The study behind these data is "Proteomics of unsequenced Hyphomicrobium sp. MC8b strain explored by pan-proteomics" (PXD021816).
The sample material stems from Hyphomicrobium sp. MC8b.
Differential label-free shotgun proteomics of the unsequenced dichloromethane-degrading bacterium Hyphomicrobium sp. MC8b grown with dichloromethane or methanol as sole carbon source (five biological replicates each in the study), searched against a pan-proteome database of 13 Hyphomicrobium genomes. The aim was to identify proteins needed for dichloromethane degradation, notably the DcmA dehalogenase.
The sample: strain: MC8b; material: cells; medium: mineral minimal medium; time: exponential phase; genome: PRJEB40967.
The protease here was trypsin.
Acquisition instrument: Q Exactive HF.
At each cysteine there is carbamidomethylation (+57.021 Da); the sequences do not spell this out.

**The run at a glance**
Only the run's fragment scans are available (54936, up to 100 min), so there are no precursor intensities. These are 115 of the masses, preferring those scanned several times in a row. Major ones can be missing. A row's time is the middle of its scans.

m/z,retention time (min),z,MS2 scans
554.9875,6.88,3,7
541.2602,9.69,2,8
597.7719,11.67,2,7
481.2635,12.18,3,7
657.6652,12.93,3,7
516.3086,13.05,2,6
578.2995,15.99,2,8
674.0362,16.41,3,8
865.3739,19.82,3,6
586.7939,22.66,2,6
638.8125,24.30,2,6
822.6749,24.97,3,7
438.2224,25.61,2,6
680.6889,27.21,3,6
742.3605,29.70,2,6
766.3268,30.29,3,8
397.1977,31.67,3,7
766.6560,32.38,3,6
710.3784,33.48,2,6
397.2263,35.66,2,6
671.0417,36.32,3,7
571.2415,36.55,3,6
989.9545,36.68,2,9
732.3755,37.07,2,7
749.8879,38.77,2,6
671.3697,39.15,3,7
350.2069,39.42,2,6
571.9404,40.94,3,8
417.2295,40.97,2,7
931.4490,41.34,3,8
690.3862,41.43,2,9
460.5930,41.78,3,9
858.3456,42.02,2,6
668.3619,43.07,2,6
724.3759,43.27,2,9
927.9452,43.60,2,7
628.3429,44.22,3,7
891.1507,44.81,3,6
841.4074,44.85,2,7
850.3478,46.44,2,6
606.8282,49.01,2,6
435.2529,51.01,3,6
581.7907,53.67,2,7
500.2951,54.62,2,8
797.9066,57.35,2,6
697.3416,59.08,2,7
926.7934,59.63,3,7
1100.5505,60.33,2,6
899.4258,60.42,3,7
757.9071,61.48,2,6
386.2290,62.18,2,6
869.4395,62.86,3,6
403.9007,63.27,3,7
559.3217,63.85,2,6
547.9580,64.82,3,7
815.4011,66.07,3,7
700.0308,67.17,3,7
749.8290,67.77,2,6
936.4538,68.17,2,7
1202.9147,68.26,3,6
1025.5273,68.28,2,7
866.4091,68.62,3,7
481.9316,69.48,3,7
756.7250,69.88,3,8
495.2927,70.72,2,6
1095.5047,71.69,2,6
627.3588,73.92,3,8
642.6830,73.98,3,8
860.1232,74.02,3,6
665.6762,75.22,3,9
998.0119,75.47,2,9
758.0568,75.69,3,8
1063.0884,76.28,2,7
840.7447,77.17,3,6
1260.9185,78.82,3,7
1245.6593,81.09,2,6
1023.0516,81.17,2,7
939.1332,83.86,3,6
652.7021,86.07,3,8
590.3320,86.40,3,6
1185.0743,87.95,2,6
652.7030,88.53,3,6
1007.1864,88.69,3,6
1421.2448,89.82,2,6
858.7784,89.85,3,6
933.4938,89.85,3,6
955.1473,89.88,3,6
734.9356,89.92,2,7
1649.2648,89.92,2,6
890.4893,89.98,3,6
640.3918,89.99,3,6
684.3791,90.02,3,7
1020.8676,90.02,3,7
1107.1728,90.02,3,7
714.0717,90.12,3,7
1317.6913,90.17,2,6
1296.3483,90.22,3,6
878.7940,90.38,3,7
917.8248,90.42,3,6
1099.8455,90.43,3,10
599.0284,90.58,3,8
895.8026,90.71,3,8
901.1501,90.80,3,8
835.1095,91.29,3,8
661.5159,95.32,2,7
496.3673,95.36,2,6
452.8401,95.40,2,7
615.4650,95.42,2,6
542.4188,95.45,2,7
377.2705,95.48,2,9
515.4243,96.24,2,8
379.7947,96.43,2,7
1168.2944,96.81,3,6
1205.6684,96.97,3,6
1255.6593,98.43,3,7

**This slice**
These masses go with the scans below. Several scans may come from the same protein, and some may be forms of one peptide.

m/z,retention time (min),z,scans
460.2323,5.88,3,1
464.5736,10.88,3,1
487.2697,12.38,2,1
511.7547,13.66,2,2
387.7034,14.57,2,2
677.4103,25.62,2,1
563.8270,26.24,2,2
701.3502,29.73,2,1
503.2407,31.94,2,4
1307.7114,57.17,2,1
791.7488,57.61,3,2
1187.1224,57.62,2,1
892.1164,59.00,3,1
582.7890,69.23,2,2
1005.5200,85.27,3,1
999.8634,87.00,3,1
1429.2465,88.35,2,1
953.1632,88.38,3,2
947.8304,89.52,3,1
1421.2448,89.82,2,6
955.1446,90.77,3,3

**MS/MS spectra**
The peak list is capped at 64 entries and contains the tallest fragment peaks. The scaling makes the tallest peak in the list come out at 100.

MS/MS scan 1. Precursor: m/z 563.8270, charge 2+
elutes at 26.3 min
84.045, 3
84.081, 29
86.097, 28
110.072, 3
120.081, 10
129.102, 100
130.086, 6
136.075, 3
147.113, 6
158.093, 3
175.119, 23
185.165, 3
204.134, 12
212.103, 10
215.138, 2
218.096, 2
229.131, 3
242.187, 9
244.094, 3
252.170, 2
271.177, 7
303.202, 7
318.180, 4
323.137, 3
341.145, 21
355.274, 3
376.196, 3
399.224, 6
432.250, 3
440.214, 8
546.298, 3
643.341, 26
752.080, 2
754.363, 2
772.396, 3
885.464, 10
Fragment assignments: 147.113 y1, 204.134 y2, 303.202 y3, 432.250 y4, 546.298 y5, 643.341 y6, 772.396 y7, 885.464 y8, 242.187 b2, 355.274 b3, 129.102 y1-H2O, 130.086 y1-NH3, 754.363 y7-H2O, 323.137 internal EPN-H2O, 341.145 internal EPN, 440.214 internal PNEV, 84.045 immonium E-H2O, 84.081 immonium K-NH3, 86.097 immonium L/I
Ranking:
1. LKLEPNEVGK (99%)
Protein: Elongation factor G (fusA, N0B7G1, Hyphomicrobium denitrificans)

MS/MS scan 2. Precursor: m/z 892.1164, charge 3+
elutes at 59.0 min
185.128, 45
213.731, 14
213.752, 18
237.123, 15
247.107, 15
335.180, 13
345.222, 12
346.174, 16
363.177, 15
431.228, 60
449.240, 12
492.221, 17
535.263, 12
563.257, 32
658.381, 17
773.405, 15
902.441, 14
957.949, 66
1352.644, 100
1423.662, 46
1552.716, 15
Fragment assignments: -
Ranking: unidentified

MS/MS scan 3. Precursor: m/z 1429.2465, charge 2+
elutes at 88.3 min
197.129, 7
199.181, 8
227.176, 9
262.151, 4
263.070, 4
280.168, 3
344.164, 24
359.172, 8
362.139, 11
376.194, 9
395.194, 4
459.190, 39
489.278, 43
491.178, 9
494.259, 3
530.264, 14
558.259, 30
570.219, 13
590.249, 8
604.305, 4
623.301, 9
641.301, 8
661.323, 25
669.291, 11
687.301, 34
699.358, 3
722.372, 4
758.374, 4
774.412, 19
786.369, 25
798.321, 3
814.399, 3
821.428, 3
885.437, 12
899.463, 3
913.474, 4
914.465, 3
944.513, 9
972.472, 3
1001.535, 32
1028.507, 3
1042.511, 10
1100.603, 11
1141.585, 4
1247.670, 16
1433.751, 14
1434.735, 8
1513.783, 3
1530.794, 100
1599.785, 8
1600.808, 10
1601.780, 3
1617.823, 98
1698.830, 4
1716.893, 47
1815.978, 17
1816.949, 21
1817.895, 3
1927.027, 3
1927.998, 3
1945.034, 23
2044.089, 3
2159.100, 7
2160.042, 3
Fragment assignments: 262.151 y2, 376.194 y3, 489.278 y4, 604.305 y5, 661.323 y6, 774.412 y7, 944.513 y9, 1001.535 y10, 1100.603 y11, 1247.670 y12, 1433.751 y14, 1530.794 y15, 1617.823 y16, 1716.893 y17, 1815.978 y18, 1945.034 y19, 2044.089 y20, 2159.100 y21, 227.176 b2, 814.399 b7, 913.474 b8, 1042.511 b9, 1141.585 b10, 359.172 y3-NH3, 1513.783 y15-NH3, 1600.808 y16-NH3, 899.463 y18-H2O^2+, 1927.998 y19-NH3, 199.181 a2, 197.129 internal PV, 263.070 internal M[+15.9949]D, 344.164 internal PVM[+15.9949], 362.139 internal VM[+15.9949]D, 459.190 internal PVM[+15.9949]D, 491.178 internal M[+15.9949]DVE, 530.264 internal PGEFV, 558.259 internal PVM[+15.9949]DV, 687.301 internal PVM[+15.9949]DVE
Ranking:
1. ILEPVM[+15.9949]DVEVVSPGEFVGGIIGDINSR (90%)
Protein: Elongation factor G (fusA, N0B7G1, Hyphomicrobium denitrificans)

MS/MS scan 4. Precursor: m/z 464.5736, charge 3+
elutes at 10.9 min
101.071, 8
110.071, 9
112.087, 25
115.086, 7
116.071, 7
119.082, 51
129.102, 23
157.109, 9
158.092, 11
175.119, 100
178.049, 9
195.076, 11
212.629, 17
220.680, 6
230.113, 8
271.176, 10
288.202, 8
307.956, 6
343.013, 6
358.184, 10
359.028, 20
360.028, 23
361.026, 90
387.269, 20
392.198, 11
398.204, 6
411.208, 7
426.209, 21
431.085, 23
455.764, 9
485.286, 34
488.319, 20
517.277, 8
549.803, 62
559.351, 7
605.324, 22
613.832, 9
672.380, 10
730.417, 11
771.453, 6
Fragment assignments: 175.119 y1, 288.202 y2, 387.269 y3, 488.319 y4, 559.351 y5, 730.417 y7, 517.277 y9^2+, 230.113 b2, 157.109 y1-H2O, 158.092 y1-NH3, 271.176 y2-NH3, 101.071 immonium Q, 112.087 immonium R-NH3
Ranking:
1. TQEM[+15.9949]RGNATVIR (99%)
Protein: Elongation factor G (fusA, N0B7G1, Hyphomicrobium denitrificans)

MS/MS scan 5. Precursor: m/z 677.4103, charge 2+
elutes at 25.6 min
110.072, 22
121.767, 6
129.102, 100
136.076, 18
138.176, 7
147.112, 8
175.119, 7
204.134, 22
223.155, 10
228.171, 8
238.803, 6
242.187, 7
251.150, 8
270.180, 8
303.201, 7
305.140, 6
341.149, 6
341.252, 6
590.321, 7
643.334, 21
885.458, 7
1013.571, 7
Compared with scan 1, the neutral mass is about 227.17 Da heavier. Shared peaks include scan 1's y1, y2, y3, y6 and y8.
Fragment assignments: 147.112 y1, 204.134 y2, 303.201 y3, 643.334 y6, 885.458 y8, 1013.571 y9, 228.171 b2, 341.252 b3, 129.102 y1-H2O
Ranking:
1. VKLKLEPNEVGK (99%)
Protein: Elongation factor G (fusA, N0B7G1, Hyphomicrobium denitrificans)

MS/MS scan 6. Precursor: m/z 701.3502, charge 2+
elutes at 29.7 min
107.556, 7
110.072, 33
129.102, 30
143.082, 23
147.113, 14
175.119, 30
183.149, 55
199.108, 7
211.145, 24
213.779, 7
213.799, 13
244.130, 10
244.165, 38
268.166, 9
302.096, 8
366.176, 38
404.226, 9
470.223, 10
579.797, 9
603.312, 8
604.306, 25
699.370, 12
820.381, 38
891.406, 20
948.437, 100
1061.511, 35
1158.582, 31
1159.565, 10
Fragment assignments: 175.119 y1, 404.226 y4, 604.306 y6, 820.381 y8, 891.406 y9, 948.437 y10, 1061.511 y11, 1158.582 y12, 579.797 y12^2+, 143.082 b2, 244.130 b3, 183.149 internal PL-CO, 199.108 internal TP, 211.145 internal PL, 268.166 internal PLG
Ranking:
1. AATPLGASEAETGAR (99%)

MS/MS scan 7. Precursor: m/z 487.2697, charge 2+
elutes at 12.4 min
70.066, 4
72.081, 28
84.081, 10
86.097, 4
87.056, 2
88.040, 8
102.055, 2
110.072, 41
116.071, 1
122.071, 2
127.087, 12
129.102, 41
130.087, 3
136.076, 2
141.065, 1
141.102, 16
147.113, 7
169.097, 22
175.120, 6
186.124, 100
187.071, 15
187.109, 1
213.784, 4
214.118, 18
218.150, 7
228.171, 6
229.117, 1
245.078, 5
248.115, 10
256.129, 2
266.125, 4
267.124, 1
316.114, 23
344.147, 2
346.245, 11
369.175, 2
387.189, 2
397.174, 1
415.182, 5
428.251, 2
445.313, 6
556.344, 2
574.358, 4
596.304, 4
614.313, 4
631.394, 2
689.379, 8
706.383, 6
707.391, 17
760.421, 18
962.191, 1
Fragment assignments: 147.113 y1, 218.150 y2, 346.245 y3, 445.313 y4, 574.358 y5, 689.379 y6, 760.421 y7, 214.118 b2, 129.102 y1-H2O, 130.087 y1-NH3, 556.344 y5-H2O, 87.056 a1, 186.124 a2, 187.071 internal AD, 228.171 internal VK, 229.117 internal EV, 245.078 internal DE, 316.114 internal ADE, 344.147 internal DEV, 415.182 internal VADE, 428.251 internal EVKA, 72.081 immonium V, 84.081 immonium K-NH3, 88.040 immonium D, 102.055 immonium E
Ranking:
1. NVADEVKAK (99%)
Protein: Elongation factor G (fusA, N0B7G1, Hyphomicrobium denitrificans)

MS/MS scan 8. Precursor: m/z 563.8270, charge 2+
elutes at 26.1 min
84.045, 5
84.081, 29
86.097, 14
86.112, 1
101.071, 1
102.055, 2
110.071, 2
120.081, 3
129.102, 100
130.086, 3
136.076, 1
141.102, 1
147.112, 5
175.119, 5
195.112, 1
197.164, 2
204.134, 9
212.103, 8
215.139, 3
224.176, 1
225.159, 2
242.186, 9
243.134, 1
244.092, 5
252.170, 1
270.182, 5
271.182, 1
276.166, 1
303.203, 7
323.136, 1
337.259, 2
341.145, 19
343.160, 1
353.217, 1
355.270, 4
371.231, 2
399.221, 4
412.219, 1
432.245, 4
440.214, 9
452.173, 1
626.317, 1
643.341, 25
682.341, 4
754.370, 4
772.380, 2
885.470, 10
The same precursor as scan 1 and at about the same time. Shared peaks include that scan's b3, y1, y2, y3, y4, y6, y7 and y8.
Fragment assignments: 147.112 y1, 204.134 y2, 303.203 y3, 432.245 y4, 643.341 y6, 772.380 y7, 885.470 y8, 242.186 b2, 355.270 b3, 129.102 y1-H2O, 130.086 y1-NH3, 626.317 y6-NH3, 754.370 y7-H2O, 224.176 b2-H2O, 225.159 b2-NH3, 337.259 b3-H2O, 323.136 internal EPN-H2O, 341.145 internal EPN, 343.160 internal NEV, 353.217 internal KLE-H2O, 371.231 internal KLE, 440.214 internal PNEV, 84.045 immonium E-H2O, 84.081 immonium K-NH3, 86.097 immonium L/I, 102.055 immonium E
Ranking:
1. LKLEPNEVGK (99%)
Protein: Elongation factor G (fusA, N0B7G1, Hyphomicrobium denitrificans)

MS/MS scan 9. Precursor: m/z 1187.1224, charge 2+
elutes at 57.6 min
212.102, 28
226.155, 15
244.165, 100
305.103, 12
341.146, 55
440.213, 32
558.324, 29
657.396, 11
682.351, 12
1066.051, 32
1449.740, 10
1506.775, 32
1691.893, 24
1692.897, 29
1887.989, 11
Fragment assignments: 244.165 y2, 558.324 y6, 657.396 y7, 1449.740 y14, 1506.775 y15, 1691.893 y17, 1066.051 y21^2+, 226.155 y2-H2O, 212.102 internal PN, 341.146 internal EPN, 440.213 internal PNEV, 1692.897 y17 isotope
Ranking:
1. LEPNEVGKGNE[+14.0157]FSTSIVGGSIPK (35%)
2. other (65%)
Protein: Elongation factor G (fusA, N0B7G1, Hyphomicrobium denitrificans), if the peptide is right

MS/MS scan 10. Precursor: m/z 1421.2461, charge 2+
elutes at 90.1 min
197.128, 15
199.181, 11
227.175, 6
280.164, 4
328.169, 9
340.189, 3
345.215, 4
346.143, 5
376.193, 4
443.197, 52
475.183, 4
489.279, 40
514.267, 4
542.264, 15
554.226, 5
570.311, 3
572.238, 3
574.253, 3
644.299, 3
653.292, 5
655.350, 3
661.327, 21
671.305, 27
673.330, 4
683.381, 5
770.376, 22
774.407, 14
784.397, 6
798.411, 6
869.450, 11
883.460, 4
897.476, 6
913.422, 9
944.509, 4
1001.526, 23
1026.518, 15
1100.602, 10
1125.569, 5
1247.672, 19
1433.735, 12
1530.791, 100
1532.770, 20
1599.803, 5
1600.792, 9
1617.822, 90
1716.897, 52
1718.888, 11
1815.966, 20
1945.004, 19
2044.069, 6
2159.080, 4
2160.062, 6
Compared with scan 3, this peptide measures about 16.00 Da lighter. Recurring here: that scan's y14, y15, y16, y17, y18, y19, y20 and y21. Moved by the same mass: that scan's b7 to 798.411, b8 to 897.476, b9 to 1026.518, b10 to 1125.569.
Fragment assignments: 376.193 y3, 489.279 y4, 661.327 y6, 774.407 y7, 944.509 y9, 1001.526 y10, 1100.602 y11, 1247.672 y12, 1433.735 y14, 1530.791 y15, 1617.822 y16, 1716.897 y17, 1815.966 y18, 1945.004 y19, 2044.069 y20, 2159.080 y21, 227.175 b2, 683.381 b6, 798.411 b7, 897.476 b8, 1026.518 b9, 1125.569 b10, 644.299 y6-NH3, 1599.803 y16-H2O, 1600.792 y16-NH3, 199.181 a2, 197.128 internal PV, 328.169 internal PVM, 340.189 internal LEP, 346.143 internal VMD, 443.197 internal PVMD, 475.183 internal MDVE, 542.264 internal PVMDV, 671.305 internal PVMDVE
Ranking:
1. ILEPVMDVEVVSPGEFVGGIIGDINSR (99%)
Protein: Elongation factor G (fusA, N0B7G1, Hyphomicrobium denitrificans)

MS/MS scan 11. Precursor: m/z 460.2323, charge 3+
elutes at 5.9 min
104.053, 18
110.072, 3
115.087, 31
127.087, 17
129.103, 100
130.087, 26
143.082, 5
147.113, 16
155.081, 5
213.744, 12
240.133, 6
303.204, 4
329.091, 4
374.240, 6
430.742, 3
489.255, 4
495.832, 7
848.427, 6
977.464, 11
Fragment assignments: 147.113 y1, 303.204 y3, 374.240 y4, 848.427 y8, 977.464 y9, 143.082 b2, 129.103 y1-H2O, 130.087 y1-NH3, 115.087 a2, 104.053 immonium M
Ranking:
1. AAMKEGCEKAGVK (99%)
Protein: Elongation factor G (fusA, N0B7G1, Hyphomicrobium denitrificans)

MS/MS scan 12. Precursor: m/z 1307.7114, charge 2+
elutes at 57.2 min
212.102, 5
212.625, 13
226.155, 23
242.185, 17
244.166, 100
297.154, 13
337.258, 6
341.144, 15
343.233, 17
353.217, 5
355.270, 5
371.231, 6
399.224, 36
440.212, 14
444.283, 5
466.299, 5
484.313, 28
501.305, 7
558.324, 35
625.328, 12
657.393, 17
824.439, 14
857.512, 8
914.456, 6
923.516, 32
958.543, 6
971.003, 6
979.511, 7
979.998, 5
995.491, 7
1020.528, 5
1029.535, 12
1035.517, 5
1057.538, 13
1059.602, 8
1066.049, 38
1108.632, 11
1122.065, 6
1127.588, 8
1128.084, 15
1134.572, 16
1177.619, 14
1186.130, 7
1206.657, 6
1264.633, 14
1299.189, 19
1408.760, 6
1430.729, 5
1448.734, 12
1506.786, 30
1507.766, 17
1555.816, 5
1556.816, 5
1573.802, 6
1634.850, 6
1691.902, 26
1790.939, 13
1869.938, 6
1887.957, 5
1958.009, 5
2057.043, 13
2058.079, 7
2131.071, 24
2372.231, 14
Fragment assignments: -
Ranking: none found

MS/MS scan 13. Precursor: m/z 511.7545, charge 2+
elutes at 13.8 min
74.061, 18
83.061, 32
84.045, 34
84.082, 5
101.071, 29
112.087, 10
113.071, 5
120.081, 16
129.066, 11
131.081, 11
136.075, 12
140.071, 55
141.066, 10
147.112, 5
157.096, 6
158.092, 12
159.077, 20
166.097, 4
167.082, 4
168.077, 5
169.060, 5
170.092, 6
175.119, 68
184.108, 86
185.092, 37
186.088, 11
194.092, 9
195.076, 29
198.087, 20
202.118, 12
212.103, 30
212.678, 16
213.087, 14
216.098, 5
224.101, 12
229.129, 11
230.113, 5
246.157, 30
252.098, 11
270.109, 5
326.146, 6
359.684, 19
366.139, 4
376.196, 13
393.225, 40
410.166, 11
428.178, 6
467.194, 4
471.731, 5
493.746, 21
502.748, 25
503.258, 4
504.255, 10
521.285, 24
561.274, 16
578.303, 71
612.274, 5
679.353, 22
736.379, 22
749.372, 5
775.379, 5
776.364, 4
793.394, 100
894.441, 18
Fragment assignments: 175.119 y1, 246.157 y2, 393.225 y3, 521.285 y4, 578.303 y5, 679.353 y6, 736.379 y7, 793.394 y8, 894.441 y9, 230.113 b2, 158.092 y1-NH3, 229.129 y2-NH3, 376.196 y3-NH3, 504.255 y4-NH3, 561.274 y5-NH3, 359.684 y7-H2O^2+, 775.379 y8-H2O, 776.364 y8-NH3, 212.103 b2-H2O, 213.087 b2-NH3, 270.109 b3-NH3, 326.146 b4-H2O, 428.178 b5-NH3, 612.274 b7-H2O, 101.071 a1, 202.118 a2, 502.748 prec-H2O^2+, 131.081 internal TG-CO, 141.066 internal TG-H2O, 159.077 internal TG, 186.088 internal GQ, 198.087 internal TGG-H2O, 216.098 internal TGG, 74.061 immonium T, 84.045 immonium Q-NH3, 112.087 immonium R-NH3, 120.081 immonium F
Ranking:
1. QTGGTGQFAR (99%)
Protein: Elongation factor G (fusA, N0B7G1, Hyphomicrobium denitrificans)

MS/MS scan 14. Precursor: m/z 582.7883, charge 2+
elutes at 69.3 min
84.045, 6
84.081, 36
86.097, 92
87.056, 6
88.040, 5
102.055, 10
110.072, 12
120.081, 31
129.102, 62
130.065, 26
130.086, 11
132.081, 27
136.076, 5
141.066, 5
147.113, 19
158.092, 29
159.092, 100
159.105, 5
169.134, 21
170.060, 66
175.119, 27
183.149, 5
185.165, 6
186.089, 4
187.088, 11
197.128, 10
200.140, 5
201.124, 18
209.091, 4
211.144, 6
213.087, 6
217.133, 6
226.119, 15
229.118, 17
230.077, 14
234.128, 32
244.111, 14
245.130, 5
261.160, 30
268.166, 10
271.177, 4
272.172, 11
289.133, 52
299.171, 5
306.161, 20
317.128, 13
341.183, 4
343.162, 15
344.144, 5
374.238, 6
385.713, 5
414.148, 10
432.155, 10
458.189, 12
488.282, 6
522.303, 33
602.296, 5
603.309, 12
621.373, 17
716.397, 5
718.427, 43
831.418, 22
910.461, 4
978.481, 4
Fragment assignments: -
Ranking: not identified

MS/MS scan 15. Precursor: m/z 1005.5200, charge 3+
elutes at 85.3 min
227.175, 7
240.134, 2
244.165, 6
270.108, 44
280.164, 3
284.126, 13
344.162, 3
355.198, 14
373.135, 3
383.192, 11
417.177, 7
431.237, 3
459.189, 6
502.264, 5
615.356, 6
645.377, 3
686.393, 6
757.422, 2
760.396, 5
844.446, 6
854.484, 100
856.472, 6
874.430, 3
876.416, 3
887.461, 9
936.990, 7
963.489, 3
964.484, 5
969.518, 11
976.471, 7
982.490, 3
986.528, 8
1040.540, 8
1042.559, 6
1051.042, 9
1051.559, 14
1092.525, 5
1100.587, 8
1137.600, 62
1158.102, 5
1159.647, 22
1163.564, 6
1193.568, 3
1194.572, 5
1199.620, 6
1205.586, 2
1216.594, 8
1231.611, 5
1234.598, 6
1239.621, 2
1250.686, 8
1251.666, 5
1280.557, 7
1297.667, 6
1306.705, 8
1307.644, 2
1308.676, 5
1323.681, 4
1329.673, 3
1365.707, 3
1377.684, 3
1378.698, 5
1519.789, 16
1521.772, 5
Fragment assignments: 645.377 y5, 760.396 y6, 887.461 y17^2+, 936.990 y18^2+, 986.528 y19^2+, 1051.042 y20^2+, 1100.587 y21^2+, 1158.102 y22^2+, 1231.611 y23^2+, 1329.673 y25^2+, 227.175 b2, 1042.559 y20-NH3^2+, 1199.620 y23-CH4SO^2+, 1297.667 y25-CH4SO^2+
Ranking:
1. ILEPVM[+15.9949]DVEVVSPGEFVGGIIGDINSRR as its M+1 isotope (90%)
Protein: Elongation factor G (fusA, N0B7G1, Hyphomicrobium denitrificans)

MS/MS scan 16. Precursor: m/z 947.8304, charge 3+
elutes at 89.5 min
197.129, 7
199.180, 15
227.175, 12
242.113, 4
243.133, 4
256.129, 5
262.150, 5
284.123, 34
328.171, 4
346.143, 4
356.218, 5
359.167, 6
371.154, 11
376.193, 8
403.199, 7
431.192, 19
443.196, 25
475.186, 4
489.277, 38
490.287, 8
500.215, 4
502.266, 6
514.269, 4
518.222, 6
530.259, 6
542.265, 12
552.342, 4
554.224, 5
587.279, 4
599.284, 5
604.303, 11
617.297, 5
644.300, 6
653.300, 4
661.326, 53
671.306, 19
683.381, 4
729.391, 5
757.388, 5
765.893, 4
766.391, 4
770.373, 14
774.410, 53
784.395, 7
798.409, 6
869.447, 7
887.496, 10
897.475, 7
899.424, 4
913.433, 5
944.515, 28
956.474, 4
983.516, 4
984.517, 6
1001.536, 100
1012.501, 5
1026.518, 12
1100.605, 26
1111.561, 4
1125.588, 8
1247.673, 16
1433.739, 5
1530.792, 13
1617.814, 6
Same neutral mass as scan 10, in a different charge state. Recurring here: that scan's y7, y9, y10, y11, y12, y14, y15 and y16.
Fragment assignments: 262.150 y2, 376.193 y3, 489.277 y4, 604.303 y5, 661.326 y6, 774.410 y7, 887.496 y8, 944.515 y9, 1001.536 y10, 1100.605 y11, 1247.673 y12, 1433.739 y14, 1530.792 y15, 765.893 y15^2+, 1617.814 y16, 227.175 b2, 356.218 b3, 552.342 b5, 683.381 b6, 798.409 b7, 897.475 b8, 1026.518 b9, 1125.588 b10, 359.167 y3-NH3, 587.279 y5-NH3, 644.300 y6-NH3, 757.388 y7-NH3, 983.516 y10-H2O, 984.517 y10-NH3, 199.180 a2, 197.129 internal PV, 242.113 internal SPG, 243.133 internal LE, 284.123 internal PGE, 328.171 internal PVM, 346.143 internal VMD, 371.154 internal SPGE, 431.192 internal PGEF, 443.196 internal PVMD, 475.186 internal MDVE, 530.259 internal PGEFV, 542.265 internal PVMDV, 671.306 internal PVMDVE, 766.391 y15^2+ isotope
Ranking:
1. ILEPVMDVEVVSPGEFVGGIIGDINSR (99%)
Protein: Elongation factor G (fusA, N0B7G1, Hyphomicrobium denitrificans)

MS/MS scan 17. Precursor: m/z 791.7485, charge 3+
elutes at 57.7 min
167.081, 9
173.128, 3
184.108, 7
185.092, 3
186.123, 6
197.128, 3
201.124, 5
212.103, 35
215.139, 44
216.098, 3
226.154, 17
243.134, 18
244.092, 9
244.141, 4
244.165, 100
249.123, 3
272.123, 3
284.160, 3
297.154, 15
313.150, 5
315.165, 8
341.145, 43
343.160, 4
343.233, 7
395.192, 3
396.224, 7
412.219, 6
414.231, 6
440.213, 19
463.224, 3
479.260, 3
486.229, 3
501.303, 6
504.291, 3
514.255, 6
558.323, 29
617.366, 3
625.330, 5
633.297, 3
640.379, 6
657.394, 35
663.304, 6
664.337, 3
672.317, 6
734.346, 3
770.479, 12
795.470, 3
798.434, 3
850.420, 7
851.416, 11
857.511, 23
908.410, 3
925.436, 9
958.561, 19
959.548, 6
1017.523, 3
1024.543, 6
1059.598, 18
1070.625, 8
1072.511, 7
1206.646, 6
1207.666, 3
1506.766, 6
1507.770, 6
Fragment assignments: -
Ranking: unassigned

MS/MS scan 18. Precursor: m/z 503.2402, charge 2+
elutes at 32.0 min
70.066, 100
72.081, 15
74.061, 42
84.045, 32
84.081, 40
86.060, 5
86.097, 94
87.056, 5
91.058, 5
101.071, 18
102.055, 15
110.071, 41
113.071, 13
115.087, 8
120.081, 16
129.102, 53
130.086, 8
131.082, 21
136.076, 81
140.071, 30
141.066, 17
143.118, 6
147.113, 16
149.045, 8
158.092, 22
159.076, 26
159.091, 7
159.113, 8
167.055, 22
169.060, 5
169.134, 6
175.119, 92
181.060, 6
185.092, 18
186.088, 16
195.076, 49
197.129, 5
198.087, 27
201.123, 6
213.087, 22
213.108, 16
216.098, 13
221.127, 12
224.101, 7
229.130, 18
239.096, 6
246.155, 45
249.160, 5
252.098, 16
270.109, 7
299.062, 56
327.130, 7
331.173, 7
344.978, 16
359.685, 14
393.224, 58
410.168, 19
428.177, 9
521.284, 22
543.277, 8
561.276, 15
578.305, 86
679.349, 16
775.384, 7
Compared with scan 13, this peptide measures about 17.03 Da lighter. Recurring here: that scan's y1, y2, y3, y4, y5 and y6. Moved by the same mass: scan 13's b2 to 213.087.
Fragment assignments: 175.119 y1, 246.155 y2, 393.224 y3, 521.284 y4, 578.305 y5, 679.349 y6, 213.087 b2, 270.109 b3, 327.130 b4, 428.177 b5, 158.092 y1-NH3, 229.130 y2-NH3, 561.276 y5-NH3, 331.173 y6-H2O^2+, 359.685 y7-H2O^2+, 775.384 y8-H2O, 195.076 b2-H2O, 252.098 b3-H2O, 410.168 b5-H2O, 84.045 a1, 185.092 a2, 198.087 internal TGG-H2O, 216.098 internal TGG, 74.061 immonium T, 101.071 immonium Q, 120.081 immonium F
Ranking:
1. [-17.0265]-QTGGTGQFAR (99%)
Protein: Elongation factor G (fusA, N0B7G1, Hyphomicrobium denitrificans)

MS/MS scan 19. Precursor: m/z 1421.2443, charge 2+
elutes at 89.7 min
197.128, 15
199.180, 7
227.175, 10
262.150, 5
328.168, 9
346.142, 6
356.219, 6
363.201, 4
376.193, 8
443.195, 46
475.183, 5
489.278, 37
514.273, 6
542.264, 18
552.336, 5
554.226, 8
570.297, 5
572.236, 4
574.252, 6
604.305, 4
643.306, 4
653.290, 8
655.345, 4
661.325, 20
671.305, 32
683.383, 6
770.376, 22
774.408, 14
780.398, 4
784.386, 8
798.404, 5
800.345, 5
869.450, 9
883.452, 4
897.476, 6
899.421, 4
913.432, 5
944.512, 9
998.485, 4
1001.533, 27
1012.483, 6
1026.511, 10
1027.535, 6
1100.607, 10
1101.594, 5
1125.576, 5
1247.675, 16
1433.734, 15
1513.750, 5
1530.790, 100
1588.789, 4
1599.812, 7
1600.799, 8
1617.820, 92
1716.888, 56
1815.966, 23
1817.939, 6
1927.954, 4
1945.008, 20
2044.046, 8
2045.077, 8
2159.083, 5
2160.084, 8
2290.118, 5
Same precursor as scan 10 and at about the same time. Recurring here: that scan's y14, y15, y16, y17, y18, y19, y20 and y21.
Fragment assignments: 262.150 y2, 376.193 y3, 489.278 y4, 604.305 y5, 661.325 y6, 774.408 y7, 944.512 y9, 1001.533 y10, 1100.607 y11, 1247.675 y12, 1433.734 y14, 1530.790 y15, 1617.820 y16, 1716.888 y17, 1815.966 y18, 1945.008 y19, 2044.046 y20, 2159.083 y21, 2290.118 y22, 227.175 b2, 356.219 b3, 552.336 b5, 683.383 b6, 798.404 b7, 897.476 b8, 1026.511 b9, 1125.576 b10, 643.306 y6-H2O, 1513.750 y15-NH3, 1599.812 y16-H2O, 1600.799 y16-NH3, 1927.954 y19-NH3, 780.398 b7-H2O, 199.180 a2, 197.128 internal PV, 328.168 internal PVM, 346.142 internal VMD, 443.195 internal PVMD, 475.183 internal MDVE, 542.264 internal PVMDV, 671.305 internal PVMDVE, 2160.084 y21 isotope
Ranking:
1. ILEPVMDVEVVSPGEFVGGIIGDINSR (99%)
Protein: Elongation factor G (fusA, N0B7G1, Hyphomicrobium denitrificans)

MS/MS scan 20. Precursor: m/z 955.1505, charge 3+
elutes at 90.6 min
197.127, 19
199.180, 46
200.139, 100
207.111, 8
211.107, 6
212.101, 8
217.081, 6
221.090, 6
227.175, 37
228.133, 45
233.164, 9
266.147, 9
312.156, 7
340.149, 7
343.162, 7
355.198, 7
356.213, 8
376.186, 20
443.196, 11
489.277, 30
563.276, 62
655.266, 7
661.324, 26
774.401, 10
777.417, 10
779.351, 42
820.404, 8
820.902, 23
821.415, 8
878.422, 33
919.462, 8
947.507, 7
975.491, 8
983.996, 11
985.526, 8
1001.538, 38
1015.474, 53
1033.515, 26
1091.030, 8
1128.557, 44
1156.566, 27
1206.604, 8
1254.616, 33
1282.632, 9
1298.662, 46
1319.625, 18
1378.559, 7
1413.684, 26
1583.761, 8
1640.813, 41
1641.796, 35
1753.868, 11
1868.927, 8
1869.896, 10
Fragment assignments: 563.276 y4, 779.351 y6, 878.422 y7, 1015.474 y8, 1128.557 y9, 1298.662 y11, 1413.684 y12, 1640.813 y15, 1868.927 y17, 228.133 b2, 211.107 b2-NH3, 312.156 b3-NH3, 1319.625 b13-H2O, 200.139 a2, 199.180 internal LL-CO, 217.081 internal TD, 221.090 internal YG, 227.175 internal LL, 343.162 internal DLGG, 376.186 internal FID
Ranking:
1. NITDYGAFIDLGGIDGLLHVTDMAWR (90%)
Protein: 30S ribosomal protein S1 (SAMN04488557_0384, A0A1I7MV01, Hyphomicrobium facile)

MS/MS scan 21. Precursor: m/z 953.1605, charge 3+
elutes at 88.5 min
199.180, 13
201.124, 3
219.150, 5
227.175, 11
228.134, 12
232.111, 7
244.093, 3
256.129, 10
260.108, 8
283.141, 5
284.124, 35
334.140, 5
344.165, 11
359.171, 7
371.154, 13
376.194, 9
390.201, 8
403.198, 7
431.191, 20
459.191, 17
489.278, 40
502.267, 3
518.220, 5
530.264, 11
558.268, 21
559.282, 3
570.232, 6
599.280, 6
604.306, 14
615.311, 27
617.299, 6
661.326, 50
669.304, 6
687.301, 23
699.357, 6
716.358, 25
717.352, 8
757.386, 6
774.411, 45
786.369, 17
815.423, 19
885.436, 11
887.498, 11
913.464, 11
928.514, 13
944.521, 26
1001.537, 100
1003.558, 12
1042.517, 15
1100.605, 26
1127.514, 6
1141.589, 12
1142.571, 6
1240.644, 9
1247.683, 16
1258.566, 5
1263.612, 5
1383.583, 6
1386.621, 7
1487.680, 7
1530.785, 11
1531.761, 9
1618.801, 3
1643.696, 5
Same neutral mass as scan 3, in a different charge state and at about the same time. Shared peaks include that scan's y5, y6, y7, y9, y10, y11, y12 and y15.
Fragment assignments: 376.194 y3, 489.278 y4, 604.306 y5, 661.326 y6, 774.411 y7, 887.498 y8, 944.521 y9, 1001.537 y10, 1100.605 y11, 1247.683 y12, 1530.785 y15, 227.175 b2, 913.464 b8, 1042.517 b9, 1141.589 b10, 1240.644 b11, 359.171 y3-NH3, 757.386 y7-NH3, 199.180 a2, 228.134 internal IN, 284.124 internal PGE, 334.140 internal GEF, 344.165 internal PVM[+15.9949], 371.154 internal SPGE, 431.191 internal PGEF, 459.191 internal PVM[+15.9949]D, 530.264 internal PGEFV, 687.301 internal PVM[+15.9949]DVE
Ranking:
1. ILEPVM[+15.9949]DVEVVSPGEFVGGIIGDINSR (99%)
Protein: Elongation factor G (fusA, N0B7G1, Hyphomicrobium denitrificans)

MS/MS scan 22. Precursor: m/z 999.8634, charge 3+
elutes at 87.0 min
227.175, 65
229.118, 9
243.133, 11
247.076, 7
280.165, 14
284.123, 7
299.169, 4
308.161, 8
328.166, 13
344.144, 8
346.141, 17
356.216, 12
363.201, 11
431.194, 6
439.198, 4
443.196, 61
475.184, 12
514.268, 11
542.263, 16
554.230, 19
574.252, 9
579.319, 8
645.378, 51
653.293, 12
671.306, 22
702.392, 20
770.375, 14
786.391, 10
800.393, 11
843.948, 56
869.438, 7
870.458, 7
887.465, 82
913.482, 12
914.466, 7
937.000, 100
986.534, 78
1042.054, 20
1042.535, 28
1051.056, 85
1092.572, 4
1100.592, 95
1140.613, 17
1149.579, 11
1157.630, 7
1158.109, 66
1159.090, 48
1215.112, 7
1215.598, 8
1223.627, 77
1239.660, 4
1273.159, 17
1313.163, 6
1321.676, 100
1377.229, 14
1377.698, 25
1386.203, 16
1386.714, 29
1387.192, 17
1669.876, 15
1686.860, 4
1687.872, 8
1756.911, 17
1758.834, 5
Compared with scan 10, this peptide measures about 156.09 Da heavier. Shared peaks include scan 10's b2. Moved by the same mass: that scan's y4 to 645.378 (y5 here), y10 to 1157.630 (y11 here).
Fragment assignments: 645.378 y5, 1157.630 y11, 579.319 y11^2+, 702.392 y13^2+, 843.948 y16^2+, 887.465 y17^2+, 937.000 y18^2+, 986.534 y19^2+, 1051.056 y20^2+, 1100.592 y21^2+, 1158.109 y22^2+, 1223.627 y23^2+, 1273.159 y24^2+, 1321.676 y25^2+, 1386.203 y26^2+, 227.175 b2, 356.216 b3, 800.393 y7-NH3, 913.482 y8-NH3, 1140.613 y11-NH3, 1669.876 y16-NH3, 1756.911 y17-NH3, 1042.054 y20-H2O^2+, 1042.535 y20-NH3^2+, 1149.579 y22-NH3^2+, 1215.112 y23-NH3^2+, 1313.163 y25-NH3^2+, 1377.698 y26-NH3^2+, 229.118 internal VE, 243.133 internal LE, 247.076 internal MD, 284.123 internal PGE, 328.166 internal PVM, 344.144 internal DVE, 346.141 internal VMD, 431.194 internal PGEF, 443.196 internal PVMD, 475.184 internal MDVE, 542.263 internal PVMDV, 671.306 internal PVMDVE, 1386.714 y26^2+ isotope
Ranking:
1. ILEPVMDVEVVSPGEFVGGIIGDINSRR (99%)
Protein: Elongation factor G (fusA, N0B7G1, Hyphomicrobium denitrificans)

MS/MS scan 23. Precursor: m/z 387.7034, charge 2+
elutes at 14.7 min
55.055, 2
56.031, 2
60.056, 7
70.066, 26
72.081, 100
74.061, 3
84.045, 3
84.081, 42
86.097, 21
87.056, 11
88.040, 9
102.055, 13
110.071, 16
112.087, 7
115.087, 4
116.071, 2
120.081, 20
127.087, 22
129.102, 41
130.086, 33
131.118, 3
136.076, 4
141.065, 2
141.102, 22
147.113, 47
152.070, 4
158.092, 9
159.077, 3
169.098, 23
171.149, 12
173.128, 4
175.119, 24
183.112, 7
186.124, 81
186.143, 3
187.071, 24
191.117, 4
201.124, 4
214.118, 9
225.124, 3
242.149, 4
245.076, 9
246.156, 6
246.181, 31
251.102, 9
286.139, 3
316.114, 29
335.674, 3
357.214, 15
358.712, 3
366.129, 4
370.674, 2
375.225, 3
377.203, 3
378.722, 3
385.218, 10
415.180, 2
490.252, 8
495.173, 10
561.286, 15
Relative to scan 7, the neutral mass is about 199.13 Da lighter. Shared peaks include that scan's b2 and y1. Moved by the same mass: scan 7's y4 to 246.181 (y2 here), y5 to 375.225 (y3 here), y6 to 490.252 (y4 here), y7 to 561.286 (y5 here).
Fragment assignments: 147.113 y1, 246.181 y2, 375.225 y3, 490.252 y4, 561.286 y5, 214.118 b2, 129.102 y1-H2O, 130.086 y1-NH3, 357.214 y3-H2O, 87.056 a1, 186.124 a2, 159.077 internal AD-CO, 187.071 internal AD, 245.076 internal DE, 286.139 internal VAD, 316.114 internal ADE, 415.180 internal VADE, 72.081 immonium V, 84.045 immonium E-H2O, 84.081 immonium K-NH3, 88.040 immonium D, 102.055 immonium E
Ranking:
1. NVADEVK (80%)
2. other (20%)
Protein: Elongation factor G (fusA, N0B7G1, Hyphomicrobium denitrificans), if the peptide is right

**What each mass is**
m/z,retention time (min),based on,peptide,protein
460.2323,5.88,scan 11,AAMKEGCEKAGVK,fusA
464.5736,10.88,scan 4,TQEM[+15.9949]RGNATVIR,fusA
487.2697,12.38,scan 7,NVADEVKAK,fusA
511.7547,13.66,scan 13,QTGGTGQFAR,fusA
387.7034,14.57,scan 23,NVADEVK (uncertain),"fusA, if the peptide is right"
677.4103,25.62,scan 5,VKLKLEPNEVGK,fusA
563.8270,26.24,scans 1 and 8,LKLEPNEVGK,fusA
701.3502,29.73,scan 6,AATPLGASEAETGAR,-
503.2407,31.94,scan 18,[-17.0265]-QTGGTGQFAR,fusA
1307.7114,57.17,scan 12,no label,-
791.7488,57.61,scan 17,no label,-
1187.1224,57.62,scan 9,LEPNEVGKGNE[+14.0157]FSTSIVGGSIPK (only a guess),"fusA, if the peptide is right"
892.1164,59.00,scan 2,no label,-
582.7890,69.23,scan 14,no label,-
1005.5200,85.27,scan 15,ILEPVM[+15.9949]DVEVVSPGEFVGGIIGDINSRR as its M+1 isotope,fusA
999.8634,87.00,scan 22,ILEPVMDVEVVSPGEFVGGIIGDINSRR,fusA
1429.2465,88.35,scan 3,ILEPVM[+15.9949]DVEVVSPGEFVGGIIGDINSR,fusA
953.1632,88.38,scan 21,ILEPVM[+15.9949]DVEVVSPGEFVGGIIGDINSR,fusA
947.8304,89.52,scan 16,ILEPVMDVEVVSPGEFVGGIIGDINSR,fusA
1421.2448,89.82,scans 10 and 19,ILEPVMDVEVVSPGEFVGGIIGDINSR,fusA
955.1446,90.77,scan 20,NITDYGAFIDLGGIDGLLHVTDMAWR,30S ribosomal protein S1 (A0A1I7MV01)

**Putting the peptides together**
- Scans 1, 3, 4, 5, 7, 8, 10, 11, 13, 15, 16, 18, 19, 21 and 22: 8 peptides of Elongation factor G (fusA, N0B7G1, Hyphomicrobium denitrificans). These scans cover residues 504-525, 592-632, 637-648 and 686-694 of its 696 residues. Scans 9 and 23 may belong here too.